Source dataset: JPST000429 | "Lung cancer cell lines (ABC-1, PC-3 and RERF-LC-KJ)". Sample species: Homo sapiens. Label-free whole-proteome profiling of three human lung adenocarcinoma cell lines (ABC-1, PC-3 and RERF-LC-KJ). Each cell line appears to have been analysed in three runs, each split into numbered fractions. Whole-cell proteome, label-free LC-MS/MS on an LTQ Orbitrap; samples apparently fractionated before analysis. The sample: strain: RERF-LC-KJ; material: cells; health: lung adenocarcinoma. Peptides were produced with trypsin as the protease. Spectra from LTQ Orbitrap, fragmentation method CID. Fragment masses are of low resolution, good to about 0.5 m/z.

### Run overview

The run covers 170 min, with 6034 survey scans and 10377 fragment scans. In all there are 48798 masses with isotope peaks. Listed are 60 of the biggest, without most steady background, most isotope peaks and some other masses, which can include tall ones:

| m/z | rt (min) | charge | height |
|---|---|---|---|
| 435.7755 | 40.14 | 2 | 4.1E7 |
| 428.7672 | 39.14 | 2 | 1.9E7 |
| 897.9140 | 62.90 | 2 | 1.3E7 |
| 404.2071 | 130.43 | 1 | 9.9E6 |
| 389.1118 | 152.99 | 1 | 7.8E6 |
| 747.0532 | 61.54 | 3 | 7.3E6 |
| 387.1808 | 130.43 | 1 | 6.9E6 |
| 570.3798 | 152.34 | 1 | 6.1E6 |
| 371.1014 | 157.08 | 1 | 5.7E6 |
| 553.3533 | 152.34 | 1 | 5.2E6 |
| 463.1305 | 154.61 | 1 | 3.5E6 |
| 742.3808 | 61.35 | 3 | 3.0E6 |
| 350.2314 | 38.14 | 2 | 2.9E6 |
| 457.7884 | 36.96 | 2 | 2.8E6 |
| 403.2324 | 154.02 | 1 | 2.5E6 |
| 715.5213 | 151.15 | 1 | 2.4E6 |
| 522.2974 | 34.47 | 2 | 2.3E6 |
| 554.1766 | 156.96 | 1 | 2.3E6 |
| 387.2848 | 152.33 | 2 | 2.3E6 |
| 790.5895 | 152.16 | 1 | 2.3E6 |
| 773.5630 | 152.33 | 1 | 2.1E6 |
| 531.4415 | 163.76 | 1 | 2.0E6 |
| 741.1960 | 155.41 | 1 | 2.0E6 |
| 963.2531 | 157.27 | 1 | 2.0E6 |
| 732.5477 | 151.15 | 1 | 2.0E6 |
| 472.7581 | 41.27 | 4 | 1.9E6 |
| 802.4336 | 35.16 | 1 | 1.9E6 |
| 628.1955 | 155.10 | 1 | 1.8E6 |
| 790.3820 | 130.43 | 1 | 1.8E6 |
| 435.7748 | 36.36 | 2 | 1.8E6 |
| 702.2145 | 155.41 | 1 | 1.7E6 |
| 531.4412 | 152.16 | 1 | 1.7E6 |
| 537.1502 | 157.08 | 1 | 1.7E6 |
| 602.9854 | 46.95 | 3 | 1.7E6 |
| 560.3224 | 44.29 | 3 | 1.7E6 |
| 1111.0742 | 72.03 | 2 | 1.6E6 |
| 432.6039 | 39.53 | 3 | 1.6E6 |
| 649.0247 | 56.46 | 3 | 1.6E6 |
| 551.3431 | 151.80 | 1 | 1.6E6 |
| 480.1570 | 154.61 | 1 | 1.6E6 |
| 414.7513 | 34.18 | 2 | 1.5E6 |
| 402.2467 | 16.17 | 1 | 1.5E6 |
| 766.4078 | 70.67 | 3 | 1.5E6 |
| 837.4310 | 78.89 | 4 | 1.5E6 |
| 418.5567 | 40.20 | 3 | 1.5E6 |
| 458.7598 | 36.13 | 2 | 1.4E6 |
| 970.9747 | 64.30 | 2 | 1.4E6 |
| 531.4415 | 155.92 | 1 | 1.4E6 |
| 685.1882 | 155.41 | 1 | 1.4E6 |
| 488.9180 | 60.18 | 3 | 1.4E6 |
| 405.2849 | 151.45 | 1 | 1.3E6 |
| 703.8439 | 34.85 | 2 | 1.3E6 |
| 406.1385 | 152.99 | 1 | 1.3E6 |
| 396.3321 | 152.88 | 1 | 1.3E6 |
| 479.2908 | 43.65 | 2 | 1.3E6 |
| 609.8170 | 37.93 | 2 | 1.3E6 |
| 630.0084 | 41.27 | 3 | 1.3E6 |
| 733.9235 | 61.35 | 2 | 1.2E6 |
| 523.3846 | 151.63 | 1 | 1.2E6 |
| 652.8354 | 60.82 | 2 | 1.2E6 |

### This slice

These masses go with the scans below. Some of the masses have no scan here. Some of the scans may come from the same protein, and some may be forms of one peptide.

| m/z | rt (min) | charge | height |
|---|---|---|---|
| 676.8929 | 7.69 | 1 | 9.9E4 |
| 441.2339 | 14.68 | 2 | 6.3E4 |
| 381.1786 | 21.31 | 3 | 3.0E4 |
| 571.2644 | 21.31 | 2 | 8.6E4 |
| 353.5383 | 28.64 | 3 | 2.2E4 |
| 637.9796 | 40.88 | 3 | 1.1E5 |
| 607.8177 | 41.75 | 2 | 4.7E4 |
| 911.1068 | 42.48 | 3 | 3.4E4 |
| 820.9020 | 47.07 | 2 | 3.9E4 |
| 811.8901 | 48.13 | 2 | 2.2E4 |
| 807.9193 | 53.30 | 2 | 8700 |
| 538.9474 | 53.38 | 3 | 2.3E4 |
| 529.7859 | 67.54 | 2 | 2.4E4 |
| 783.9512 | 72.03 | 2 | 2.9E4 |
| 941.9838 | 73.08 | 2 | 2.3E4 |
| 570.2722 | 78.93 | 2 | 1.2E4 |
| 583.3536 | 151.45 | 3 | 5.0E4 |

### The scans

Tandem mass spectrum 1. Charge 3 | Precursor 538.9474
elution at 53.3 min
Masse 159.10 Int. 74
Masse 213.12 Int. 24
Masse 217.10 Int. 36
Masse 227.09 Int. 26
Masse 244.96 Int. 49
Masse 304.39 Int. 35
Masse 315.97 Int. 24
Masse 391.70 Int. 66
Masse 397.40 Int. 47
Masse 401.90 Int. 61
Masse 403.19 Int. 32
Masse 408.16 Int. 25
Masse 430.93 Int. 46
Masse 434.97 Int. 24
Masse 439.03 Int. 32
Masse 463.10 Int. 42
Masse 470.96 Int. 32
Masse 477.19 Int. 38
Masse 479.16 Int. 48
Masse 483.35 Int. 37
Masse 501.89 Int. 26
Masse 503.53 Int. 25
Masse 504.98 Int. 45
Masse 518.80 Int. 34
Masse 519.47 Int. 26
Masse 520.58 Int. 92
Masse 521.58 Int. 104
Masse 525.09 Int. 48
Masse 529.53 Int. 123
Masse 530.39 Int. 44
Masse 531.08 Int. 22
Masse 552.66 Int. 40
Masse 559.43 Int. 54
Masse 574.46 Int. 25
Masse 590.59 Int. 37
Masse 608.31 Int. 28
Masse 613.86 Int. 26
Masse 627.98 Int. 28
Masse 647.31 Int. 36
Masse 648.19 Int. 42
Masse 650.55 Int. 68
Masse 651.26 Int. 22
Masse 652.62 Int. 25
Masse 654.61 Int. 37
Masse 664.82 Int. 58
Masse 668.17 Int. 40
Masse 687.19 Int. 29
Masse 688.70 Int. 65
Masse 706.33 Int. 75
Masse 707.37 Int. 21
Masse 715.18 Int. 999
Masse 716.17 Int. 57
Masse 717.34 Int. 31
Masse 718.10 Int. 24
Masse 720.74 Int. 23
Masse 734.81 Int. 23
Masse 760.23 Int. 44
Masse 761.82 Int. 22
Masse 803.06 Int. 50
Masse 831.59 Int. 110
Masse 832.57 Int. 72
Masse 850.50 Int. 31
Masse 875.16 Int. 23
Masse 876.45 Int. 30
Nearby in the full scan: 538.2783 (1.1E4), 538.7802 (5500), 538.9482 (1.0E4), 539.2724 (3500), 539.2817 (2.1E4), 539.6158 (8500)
Possible identities:
1) SVEYQLLNGGELHR | high, 99%
Protein: Integrin beta-4 (ITGB4, P16144)
What each peak is:
m/z 715.18: y(12)++
m/z 479.16: b(4)

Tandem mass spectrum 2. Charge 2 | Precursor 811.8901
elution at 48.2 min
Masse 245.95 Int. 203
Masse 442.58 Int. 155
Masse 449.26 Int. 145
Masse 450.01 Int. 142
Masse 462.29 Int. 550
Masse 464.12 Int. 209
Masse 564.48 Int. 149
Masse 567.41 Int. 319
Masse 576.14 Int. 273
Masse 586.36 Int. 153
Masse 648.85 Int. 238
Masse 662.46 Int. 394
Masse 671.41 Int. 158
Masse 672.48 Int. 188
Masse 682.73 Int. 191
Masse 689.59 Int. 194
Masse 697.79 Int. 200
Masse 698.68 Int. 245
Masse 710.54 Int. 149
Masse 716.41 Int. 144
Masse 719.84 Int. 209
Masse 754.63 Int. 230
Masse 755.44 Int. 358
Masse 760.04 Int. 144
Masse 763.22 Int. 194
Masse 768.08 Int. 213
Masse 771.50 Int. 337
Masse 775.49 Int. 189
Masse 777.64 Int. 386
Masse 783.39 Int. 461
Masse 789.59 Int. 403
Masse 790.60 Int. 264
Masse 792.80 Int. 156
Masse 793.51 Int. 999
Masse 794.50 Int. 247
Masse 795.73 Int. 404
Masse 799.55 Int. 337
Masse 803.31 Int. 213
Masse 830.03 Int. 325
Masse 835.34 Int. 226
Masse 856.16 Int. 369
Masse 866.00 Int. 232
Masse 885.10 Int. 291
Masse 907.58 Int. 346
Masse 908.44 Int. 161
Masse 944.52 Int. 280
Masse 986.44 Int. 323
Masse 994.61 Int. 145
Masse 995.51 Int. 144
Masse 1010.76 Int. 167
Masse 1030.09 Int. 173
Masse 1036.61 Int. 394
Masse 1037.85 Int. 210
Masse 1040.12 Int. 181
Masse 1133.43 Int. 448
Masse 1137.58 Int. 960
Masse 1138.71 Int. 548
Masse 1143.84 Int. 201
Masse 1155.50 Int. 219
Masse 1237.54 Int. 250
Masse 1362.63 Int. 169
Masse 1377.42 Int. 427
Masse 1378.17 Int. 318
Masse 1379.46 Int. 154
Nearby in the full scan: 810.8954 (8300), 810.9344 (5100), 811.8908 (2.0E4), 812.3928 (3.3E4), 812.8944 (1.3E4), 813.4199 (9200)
Possible identities:
1) IN[+0.9840]GTVTENMSLTDAR | fairly high, 95%
Protein: Tight junction protein 2 (TJP2, Q9UDY2)
What each peak is:
m/z 793.51: y(7)
m/z 1137.58: y(10)
m/z 462.29: y(4)
m/z 1138.71: y(10) isotope
m/z 662.46: y(6)
m/z 1036.61: y(9)
m/z 755.44: y(14)++
m/z 907.58: y(8)
m/z 944.52: b(9)-NH3
m/z 794.50: y(7) isotope
m/z 803.31: precursor-H2O++
m/z 775.49: y(7)-H2O
m/z 908.44: y(8) isotope
m/z 716.41: b(7)

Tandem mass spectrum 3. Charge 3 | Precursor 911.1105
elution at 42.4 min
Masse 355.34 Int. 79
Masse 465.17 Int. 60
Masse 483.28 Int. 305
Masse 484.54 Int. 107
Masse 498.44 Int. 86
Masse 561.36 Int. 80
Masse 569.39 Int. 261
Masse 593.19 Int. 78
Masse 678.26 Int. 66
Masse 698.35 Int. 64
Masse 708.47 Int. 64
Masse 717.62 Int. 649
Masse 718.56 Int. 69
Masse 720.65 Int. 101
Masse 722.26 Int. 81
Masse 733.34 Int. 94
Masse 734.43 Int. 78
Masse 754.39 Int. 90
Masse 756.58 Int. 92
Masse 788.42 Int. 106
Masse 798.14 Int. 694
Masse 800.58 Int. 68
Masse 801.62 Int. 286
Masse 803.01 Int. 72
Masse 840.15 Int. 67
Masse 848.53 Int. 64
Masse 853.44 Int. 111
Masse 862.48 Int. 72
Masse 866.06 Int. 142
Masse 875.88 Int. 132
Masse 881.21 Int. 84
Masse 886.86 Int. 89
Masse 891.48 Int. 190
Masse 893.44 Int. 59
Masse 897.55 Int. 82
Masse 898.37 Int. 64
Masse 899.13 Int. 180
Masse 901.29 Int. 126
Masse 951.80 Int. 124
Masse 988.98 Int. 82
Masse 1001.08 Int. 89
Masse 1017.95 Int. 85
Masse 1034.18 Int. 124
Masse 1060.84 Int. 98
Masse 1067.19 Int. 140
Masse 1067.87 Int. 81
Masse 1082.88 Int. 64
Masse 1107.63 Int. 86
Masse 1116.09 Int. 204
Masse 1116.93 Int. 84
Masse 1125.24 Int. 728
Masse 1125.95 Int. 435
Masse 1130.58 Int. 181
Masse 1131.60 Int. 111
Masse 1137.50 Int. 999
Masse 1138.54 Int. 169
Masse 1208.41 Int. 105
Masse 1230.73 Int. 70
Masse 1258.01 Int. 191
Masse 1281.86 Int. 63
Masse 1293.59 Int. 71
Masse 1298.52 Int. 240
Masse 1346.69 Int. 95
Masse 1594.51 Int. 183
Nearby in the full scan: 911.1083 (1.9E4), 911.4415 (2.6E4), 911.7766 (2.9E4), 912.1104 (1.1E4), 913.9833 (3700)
Possible identities:
1) DRAEEPMATEPAPAGAPGDLGSQPPAAK | high, 99%
Protein: Clustered mitochondria protein homolog (CLUH, O75153)
What each peak is:
m/z 1137.50: y(12)
m/z 1125.24: b(23)++
m/z 798.14: b(16)++
m/z 717.62: y(16)++
m/z 483.28: y(5)
m/z 801.62: y(18)++
m/z 569.39: y(12)++
m/z 1298.52: b(12)
m/z 1116.09: b(23)-H2O++
m/z 1258.01: b(26)++
m/z 1594.51: b(16)
m/z 1130.58: y(24)++ or b(10)
m/z 1138.54: y(12) isotope
m/z 866.06: y(19)++ or b(18)-H2O++
m/z 951.80: y(21)++
m/z 1208.41: y(13)
m/z 1060.84: b(22)++
m/z 1017.95: y(22)++ or b(21)++
m/z 988.98: b(20)++
m/z 593.19: y(6)-H2O
m/z 1293.59: b(27)++
m/z 1230.73: y(26)++
m/z 708.47: y(16)-H2O++
m/z 465.17: y(5)-H2O

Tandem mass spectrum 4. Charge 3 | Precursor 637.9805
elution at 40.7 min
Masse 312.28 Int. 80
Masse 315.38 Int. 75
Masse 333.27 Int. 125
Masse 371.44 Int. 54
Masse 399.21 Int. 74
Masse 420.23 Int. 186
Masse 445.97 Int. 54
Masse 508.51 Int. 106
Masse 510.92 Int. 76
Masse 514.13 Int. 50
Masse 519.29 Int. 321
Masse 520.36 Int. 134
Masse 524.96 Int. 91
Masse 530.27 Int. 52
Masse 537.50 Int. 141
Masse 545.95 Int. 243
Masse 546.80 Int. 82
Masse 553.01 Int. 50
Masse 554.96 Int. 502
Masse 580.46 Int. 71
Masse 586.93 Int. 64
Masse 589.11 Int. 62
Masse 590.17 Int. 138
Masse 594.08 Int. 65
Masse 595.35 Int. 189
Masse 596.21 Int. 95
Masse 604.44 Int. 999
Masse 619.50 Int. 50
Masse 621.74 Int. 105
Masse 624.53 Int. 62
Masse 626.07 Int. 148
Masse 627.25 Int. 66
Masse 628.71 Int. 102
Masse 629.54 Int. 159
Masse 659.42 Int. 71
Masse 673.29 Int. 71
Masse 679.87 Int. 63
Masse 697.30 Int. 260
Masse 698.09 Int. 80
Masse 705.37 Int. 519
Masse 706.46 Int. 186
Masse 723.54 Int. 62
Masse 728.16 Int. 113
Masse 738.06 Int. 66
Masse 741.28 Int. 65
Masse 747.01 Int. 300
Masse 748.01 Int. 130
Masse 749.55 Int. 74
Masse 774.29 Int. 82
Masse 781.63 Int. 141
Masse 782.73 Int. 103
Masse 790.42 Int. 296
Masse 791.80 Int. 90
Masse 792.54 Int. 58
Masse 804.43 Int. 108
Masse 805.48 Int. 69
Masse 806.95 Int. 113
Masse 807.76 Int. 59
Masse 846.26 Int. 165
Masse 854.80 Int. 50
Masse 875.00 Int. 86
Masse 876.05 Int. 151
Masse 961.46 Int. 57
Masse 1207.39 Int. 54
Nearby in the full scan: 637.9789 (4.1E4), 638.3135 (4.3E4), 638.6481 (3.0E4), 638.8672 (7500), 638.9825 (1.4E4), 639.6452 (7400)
Possible identities:
1) DTIQHQQGEAVWVSEGK | high, 99%
Protein: Tight junction protein 2 (TJP2, Q9UDY2)
What each peak is:
m/z 604.44: b(11)++
m/z 705.37: y(6)
m/z 554.96: b(10)++
m/z 519.29: y(5)
m/z 747.01: b(13)++
m/z 790.42: b(14)++
m/z 697.30: b(12)++
m/z 545.95: b(10)-H2O++
m/z 595.35: b(5) or y(11)++
m/z 420.23: y(4)
m/z 706.46: y(6) isotope
m/z 781.63: b(14)-H2O++
m/z 520.36: y(5) isotope
m/z 333.27: y(3)
m/z 728.16: y(13)++
m/z 804.43: y(7)
m/z 791.80: y(14)++
m/z 659.42: y(12)++
m/z 805.48: y(7) isotope

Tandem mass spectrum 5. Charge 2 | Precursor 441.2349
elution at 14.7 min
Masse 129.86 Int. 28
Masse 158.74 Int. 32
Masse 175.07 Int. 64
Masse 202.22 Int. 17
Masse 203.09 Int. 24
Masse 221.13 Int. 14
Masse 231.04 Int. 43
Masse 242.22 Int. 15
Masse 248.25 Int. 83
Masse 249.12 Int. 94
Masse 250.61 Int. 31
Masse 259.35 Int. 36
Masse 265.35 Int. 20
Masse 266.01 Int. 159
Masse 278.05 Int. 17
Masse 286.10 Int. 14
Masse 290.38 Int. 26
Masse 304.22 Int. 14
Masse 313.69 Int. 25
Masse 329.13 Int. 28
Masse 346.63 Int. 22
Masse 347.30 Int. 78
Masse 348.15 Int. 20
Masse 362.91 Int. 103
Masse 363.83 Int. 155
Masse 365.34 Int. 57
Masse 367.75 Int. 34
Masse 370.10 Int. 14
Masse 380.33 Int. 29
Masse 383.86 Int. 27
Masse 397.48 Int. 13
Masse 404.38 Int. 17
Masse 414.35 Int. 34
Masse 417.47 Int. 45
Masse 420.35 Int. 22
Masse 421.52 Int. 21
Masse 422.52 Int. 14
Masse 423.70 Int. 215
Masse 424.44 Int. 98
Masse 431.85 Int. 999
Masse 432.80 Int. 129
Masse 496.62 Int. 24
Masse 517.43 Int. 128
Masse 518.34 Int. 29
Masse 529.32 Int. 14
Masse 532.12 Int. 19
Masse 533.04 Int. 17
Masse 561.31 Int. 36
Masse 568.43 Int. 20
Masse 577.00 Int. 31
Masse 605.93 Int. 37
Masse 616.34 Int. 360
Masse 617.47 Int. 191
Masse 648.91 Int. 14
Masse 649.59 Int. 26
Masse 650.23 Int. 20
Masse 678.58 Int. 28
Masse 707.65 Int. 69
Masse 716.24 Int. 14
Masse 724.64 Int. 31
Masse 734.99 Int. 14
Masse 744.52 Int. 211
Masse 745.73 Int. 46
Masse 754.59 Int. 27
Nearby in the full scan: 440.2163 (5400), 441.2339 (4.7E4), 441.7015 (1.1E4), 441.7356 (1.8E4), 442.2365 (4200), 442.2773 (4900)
Possible identities:
1) HQVLNDR | high, 98%
Protein: Clustered mitochondria protein homolog (CLUH, O75153)
What each peak is:
m/z 431.85: precursor-H2O++
m/z 616.34: y(5)
m/z 744.52: y(6)
m/z 617.47: y(5) isotope
m/z 266.01: b(2)
m/z 363.83: y(6)-H2O++
m/z 517.43: y(4)
m/z 249.12: b(2)-NH3
m/z 248.25: b(2)-H2O
m/z 347.30: b(3)-H2O
m/z 707.65: b(6)
m/z 365.34: b(3)
m/z 518.34: y(4) isotope
m/z 290.38: y(2)

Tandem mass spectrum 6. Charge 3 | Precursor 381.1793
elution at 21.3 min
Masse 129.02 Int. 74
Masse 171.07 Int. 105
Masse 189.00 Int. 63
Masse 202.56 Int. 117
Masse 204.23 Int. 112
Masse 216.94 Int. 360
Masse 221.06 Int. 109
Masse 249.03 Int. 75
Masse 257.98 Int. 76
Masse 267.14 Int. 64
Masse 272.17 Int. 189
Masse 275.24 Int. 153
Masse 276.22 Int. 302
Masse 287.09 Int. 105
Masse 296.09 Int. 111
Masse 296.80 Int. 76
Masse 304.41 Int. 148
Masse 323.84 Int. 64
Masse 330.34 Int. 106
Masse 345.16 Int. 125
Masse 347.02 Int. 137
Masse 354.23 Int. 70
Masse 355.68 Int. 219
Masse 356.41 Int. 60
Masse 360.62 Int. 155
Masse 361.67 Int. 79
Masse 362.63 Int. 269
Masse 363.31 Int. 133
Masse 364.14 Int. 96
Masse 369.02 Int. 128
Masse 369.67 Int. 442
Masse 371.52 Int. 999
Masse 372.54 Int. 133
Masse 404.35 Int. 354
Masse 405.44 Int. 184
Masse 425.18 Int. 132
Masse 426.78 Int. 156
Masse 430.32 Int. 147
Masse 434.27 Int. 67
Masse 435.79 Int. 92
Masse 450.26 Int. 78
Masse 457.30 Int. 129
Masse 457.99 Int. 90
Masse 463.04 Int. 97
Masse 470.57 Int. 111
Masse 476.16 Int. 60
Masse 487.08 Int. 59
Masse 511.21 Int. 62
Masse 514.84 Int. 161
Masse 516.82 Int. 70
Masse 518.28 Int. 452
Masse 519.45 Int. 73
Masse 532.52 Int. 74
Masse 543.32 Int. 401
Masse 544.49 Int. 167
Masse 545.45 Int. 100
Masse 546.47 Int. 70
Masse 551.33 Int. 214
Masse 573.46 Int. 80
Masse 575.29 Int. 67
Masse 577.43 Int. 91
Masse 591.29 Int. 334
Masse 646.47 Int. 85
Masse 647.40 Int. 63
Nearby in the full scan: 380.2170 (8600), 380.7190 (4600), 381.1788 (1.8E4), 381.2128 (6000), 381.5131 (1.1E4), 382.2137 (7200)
Possible identities:
1) KMESDFEQK | fairly high, 85%
2) something unlisted | very low, 15%
Protein: Protein diaphanous homolog 1 (DIAPH1, O60610)
What each peak is:
m/z 369.67: b(6)++
m/z 404.35: y(3)
m/z 591.29: b(5)
m/z 276.22: y(4)++
m/z 551.33: y(4)
m/z 275.24: y(2)
m/z 296.09: b(5)++
m/z 434.27: b(7)++
m/z 476.16: b(4)

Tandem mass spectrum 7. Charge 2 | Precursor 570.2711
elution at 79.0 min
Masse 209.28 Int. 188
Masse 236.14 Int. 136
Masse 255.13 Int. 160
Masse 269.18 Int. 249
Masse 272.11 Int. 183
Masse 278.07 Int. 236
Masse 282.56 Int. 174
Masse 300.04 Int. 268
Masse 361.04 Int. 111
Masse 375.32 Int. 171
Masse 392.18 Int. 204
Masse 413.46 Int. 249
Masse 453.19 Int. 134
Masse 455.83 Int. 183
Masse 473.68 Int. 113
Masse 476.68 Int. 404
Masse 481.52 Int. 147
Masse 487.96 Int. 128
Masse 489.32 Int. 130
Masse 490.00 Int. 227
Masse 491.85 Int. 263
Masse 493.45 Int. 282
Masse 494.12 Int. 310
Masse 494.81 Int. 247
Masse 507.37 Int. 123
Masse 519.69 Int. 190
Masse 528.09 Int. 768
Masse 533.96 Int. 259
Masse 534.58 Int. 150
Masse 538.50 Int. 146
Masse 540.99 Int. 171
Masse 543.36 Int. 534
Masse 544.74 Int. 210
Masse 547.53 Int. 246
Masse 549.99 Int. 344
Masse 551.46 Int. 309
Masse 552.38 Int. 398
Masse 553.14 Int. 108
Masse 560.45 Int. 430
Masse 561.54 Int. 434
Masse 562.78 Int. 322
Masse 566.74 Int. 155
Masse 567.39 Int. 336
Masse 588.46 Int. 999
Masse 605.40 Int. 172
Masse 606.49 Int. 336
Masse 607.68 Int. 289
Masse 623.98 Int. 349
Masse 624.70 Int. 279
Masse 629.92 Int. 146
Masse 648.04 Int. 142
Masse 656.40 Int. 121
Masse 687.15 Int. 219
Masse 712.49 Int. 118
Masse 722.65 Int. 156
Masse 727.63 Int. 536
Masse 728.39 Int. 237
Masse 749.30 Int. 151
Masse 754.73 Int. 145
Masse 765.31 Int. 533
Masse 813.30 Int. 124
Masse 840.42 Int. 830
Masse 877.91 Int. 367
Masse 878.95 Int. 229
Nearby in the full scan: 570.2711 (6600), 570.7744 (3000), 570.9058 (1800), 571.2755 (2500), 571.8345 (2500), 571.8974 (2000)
Possible identities:
1) MENSTTTISR | fairly high, 90%
Protein: Plastin-1 (PLS1, Q14651)
What each peak is:
m/z 765.31: y(7)
m/z 561.54: precursor-H2O++

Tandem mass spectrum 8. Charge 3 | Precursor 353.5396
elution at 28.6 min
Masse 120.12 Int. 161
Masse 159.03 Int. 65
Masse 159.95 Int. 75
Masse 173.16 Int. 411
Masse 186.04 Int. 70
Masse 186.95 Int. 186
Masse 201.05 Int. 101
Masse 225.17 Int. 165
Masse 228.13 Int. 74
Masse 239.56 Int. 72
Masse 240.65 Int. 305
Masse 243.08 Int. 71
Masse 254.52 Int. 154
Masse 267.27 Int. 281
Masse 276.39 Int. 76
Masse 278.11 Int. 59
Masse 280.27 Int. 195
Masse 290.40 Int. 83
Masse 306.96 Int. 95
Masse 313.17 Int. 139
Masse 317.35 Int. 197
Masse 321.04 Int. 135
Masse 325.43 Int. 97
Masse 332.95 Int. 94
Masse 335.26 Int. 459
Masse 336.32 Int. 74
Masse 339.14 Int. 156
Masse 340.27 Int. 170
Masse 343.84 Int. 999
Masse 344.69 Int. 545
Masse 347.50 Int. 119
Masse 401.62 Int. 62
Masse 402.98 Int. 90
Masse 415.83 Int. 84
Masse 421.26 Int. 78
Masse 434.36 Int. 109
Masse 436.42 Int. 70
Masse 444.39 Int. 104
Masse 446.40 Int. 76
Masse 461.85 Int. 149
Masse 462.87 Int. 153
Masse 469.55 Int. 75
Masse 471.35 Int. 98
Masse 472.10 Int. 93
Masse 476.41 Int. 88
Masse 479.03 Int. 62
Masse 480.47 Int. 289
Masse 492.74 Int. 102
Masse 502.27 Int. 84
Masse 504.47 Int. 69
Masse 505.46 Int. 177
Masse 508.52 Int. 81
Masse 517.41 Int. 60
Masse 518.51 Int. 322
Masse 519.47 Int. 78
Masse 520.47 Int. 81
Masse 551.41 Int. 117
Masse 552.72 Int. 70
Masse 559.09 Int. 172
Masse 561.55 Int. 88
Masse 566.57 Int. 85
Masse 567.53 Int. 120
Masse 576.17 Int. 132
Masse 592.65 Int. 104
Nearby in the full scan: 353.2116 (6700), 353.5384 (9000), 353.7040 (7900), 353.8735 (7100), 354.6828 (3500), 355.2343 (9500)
Possible identities:
1) VAHTVAYLGK | fairly high, 90%
Protein: Prostaglandin E synthase (PTGES, O14684)
What each peak is:
m/z 240.65: y(4)++
m/z 480.47: y(9)++ or y(4)
m/z 317.35: y(3)
m/z 280.27: a(3)
m/z 551.41: y(5)
m/z 290.40: b(6)++
m/z 276.39: y(5)++

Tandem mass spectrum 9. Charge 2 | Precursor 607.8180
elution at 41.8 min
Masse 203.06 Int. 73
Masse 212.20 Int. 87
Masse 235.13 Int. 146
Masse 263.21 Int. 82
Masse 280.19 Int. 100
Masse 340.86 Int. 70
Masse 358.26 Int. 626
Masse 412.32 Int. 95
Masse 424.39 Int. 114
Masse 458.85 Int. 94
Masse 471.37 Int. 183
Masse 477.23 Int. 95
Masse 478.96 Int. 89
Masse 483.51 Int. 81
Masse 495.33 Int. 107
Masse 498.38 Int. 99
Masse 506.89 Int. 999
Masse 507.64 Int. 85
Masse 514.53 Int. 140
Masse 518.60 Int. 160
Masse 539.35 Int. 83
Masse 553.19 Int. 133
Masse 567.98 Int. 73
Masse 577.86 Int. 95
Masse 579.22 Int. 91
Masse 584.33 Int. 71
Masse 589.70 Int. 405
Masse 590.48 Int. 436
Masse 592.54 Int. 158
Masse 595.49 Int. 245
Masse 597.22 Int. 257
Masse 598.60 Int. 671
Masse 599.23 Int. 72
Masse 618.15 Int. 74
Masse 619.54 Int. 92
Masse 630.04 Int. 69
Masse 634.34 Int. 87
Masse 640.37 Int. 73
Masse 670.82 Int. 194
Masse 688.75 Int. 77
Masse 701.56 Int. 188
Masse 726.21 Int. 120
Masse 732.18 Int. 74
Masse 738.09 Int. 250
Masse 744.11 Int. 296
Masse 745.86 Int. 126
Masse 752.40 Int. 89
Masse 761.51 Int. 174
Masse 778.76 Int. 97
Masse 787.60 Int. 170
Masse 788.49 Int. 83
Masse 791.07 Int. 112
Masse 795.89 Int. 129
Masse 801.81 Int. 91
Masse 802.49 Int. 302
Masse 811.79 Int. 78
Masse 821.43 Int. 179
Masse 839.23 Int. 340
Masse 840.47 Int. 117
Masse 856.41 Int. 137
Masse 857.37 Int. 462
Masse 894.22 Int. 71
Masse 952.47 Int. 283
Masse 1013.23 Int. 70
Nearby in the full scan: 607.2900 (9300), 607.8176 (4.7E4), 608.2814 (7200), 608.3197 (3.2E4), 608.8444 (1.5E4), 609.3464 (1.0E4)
Possible identities:
1) DSPLTTEIPNK | high, 99%
Protein: Uncharacterized protein C6orf132 (C6orf132, Q5T0Z8)
What each peak is:
m/z 506.89: y(9)++
m/z 598.60: precursor-H2O++
m/z 358.26: y(3)
m/z 857.37: b(8)
m/z 802.49: y(7)
m/z 701.56: y(6)
m/z 471.37: y(4)
m/z 203.06: b(2)

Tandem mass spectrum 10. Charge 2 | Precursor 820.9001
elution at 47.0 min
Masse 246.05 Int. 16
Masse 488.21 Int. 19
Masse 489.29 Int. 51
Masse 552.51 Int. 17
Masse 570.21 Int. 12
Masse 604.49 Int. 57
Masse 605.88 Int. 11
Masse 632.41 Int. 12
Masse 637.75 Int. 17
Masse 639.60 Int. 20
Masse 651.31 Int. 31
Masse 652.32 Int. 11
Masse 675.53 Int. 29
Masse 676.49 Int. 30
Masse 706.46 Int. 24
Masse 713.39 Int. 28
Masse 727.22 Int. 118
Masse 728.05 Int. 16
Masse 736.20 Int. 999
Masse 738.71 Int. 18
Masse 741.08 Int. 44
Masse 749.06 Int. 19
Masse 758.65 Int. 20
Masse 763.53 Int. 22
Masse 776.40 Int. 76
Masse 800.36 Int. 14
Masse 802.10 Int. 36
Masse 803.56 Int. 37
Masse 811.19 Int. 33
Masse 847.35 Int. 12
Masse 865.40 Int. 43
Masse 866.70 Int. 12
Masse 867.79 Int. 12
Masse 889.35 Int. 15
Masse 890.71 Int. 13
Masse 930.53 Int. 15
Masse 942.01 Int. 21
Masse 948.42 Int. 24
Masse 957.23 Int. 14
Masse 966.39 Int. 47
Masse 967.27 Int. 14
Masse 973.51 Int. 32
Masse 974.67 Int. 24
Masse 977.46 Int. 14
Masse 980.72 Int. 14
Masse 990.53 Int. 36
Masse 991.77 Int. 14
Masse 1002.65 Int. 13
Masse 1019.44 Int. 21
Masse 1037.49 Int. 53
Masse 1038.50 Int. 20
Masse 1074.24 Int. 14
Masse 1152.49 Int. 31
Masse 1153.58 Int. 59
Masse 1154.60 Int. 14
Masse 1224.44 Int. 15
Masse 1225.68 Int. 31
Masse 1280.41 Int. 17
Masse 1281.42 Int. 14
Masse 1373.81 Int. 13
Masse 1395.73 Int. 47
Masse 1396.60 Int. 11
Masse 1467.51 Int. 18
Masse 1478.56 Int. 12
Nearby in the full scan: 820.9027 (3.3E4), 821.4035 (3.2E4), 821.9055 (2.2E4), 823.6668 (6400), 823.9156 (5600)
Possible identities:
1) VAPGYYTLTADQDAR | high, 99%
Protein: Integrin beta-4 (ITGB4, P16144)
What each peak is:
m/z 736.20: y(13)++
m/z 727.22: y(13)-H2O++
m/z 776.40: y(7)
m/z 1153.58: y(10)
m/z 604.49: y(5)
m/z 1037.49: b(10)
m/z 489.29: y(4)
m/z 1395.73: b(13)
m/z 966.39: b(9)
m/z 865.40: b(8)
m/z 990.53: y(9)
m/z 973.51: y(9)-NH3
m/z 651.31: b(6)
m/z 1152.49: b(11)
m/z 675.53: y(6)
m/z 948.42: b(9)-H2O
m/z 974.67: y(9)-NH3 isotope
m/z 1019.44: b(10)-H2O
m/z 1038.50: b(10) isotope
m/z 967.27: b(9) isotope
m/z 1154.60: y(10) isotope
m/z 652.32: b(6) isotope
m/z 1396.60: b(13) isotope

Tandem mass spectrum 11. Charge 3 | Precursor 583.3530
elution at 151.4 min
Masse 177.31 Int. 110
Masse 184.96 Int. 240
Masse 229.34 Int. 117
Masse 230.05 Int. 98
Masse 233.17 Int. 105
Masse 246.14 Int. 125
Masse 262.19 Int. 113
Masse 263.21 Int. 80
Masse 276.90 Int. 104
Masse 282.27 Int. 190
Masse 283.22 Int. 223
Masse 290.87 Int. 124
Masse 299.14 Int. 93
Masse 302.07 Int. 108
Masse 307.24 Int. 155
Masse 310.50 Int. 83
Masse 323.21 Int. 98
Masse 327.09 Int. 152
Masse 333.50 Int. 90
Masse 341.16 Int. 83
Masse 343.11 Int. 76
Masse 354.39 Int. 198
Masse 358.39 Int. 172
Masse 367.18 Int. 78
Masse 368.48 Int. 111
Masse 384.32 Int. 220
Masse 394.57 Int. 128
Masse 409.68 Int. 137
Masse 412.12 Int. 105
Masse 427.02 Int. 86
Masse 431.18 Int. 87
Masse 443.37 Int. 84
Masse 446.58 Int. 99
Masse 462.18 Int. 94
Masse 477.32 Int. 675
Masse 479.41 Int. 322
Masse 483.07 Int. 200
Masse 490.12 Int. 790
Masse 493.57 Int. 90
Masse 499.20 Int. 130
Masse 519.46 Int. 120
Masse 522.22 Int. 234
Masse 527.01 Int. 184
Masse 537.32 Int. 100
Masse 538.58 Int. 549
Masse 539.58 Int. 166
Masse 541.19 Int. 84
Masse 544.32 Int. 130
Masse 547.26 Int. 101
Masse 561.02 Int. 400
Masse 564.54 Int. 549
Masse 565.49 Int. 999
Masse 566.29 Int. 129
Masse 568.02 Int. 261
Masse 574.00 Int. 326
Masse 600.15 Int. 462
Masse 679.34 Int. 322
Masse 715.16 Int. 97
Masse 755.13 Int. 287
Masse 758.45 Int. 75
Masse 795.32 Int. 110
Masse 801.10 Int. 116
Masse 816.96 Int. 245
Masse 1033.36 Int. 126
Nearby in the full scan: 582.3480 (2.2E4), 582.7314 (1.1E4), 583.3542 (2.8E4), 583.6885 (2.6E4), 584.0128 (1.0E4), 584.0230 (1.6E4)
Possible identities: no reliable match

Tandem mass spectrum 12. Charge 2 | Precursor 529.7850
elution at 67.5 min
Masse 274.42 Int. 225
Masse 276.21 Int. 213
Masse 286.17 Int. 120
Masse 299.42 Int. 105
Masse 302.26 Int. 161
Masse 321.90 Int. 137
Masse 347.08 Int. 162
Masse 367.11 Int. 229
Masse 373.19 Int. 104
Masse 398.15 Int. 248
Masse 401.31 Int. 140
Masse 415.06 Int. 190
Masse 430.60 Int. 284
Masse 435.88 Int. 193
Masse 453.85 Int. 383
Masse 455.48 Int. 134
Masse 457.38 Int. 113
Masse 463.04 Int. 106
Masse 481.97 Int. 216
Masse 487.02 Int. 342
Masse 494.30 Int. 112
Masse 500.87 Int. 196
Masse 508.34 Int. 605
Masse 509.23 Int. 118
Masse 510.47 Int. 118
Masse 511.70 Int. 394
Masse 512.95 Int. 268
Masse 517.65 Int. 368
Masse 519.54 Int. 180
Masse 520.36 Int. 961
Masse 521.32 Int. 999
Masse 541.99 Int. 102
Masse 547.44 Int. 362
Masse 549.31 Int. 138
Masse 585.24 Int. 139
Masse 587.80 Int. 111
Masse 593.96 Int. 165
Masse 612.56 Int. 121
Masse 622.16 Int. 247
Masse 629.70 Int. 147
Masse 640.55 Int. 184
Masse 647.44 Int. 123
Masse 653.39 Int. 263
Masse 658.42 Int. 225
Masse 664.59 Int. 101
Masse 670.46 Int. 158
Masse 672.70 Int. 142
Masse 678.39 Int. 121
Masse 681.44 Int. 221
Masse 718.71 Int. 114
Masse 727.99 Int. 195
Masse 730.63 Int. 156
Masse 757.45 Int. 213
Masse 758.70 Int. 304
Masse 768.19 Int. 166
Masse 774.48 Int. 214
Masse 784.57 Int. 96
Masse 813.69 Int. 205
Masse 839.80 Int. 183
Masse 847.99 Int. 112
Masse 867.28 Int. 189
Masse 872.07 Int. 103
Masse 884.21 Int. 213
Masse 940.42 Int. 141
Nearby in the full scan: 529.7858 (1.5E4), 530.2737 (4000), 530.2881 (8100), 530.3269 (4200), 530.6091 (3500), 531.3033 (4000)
Possible identities:
1) WDVLDGVVR | high, 99%
Protein: Neuron navigator 2 (NAV2, Q8IVL1)
What each peak is:
m/z 520.36: precursor-H2O++
m/z 658.42: y(6)
m/z 757.45: y(7)
m/z 302.26: b(2)
m/z 401.31: b(3)
m/z 373.19: y(3) or a(3)

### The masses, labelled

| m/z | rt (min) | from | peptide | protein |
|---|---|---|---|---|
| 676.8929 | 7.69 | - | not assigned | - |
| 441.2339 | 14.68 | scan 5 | HQVLNDR | CLUH |
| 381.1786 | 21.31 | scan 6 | KMESDFEQK | DIAPH1 |
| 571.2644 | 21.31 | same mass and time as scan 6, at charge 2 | KMESDFEQK | DIAPH1 |
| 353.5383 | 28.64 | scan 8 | VAHTVAYLGK | PTGES |
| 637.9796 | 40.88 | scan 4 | DTIQHQQGEAVWVSEGK | TJP2 |
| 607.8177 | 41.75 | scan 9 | DSPLTTEIPNK | C6orf132 |
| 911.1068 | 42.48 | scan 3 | DRAEEPMATEPAPAGAPGDLGSQPPAAK | CLUH |
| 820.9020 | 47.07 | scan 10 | VAPGYYTLTADQDAR | ITGB4 |
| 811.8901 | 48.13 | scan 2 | IN[+0.9840]GTVTENMSLTDAR | TJP2 |
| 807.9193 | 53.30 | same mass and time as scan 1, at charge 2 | SVEYQLLNGGELHR | ITGB4 |
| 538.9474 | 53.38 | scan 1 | SVEYQLLNGGELHR | ITGB4 |
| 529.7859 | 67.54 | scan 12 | WDVLDGVVR | NAV2 |
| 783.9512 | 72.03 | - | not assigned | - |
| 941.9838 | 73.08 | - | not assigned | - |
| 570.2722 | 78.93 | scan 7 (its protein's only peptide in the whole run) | MENSTTTISR | PLS1 (rests on one peptide) |
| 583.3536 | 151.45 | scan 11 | not assigned | - |

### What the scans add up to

- Scans 1 and 10: 2 peptides of Integrin beta-4 (ITGB4, P16144). These scans cover residues 916-930 and 1561-1574 of its 1822 residues.
- Scans 2 and 4: 2 peptides of Tight junction protein 2 (TJP2, Q9UDY2). These scans cover residues 353-367 and 873-889 of its 1190 residues.
- Scans 3 and 5: 2 peptides of Clustered mitochondria protein homolog (CLUH, O75153). These scans cover residues 533-539 and 1274-1301 of its 1309 residues.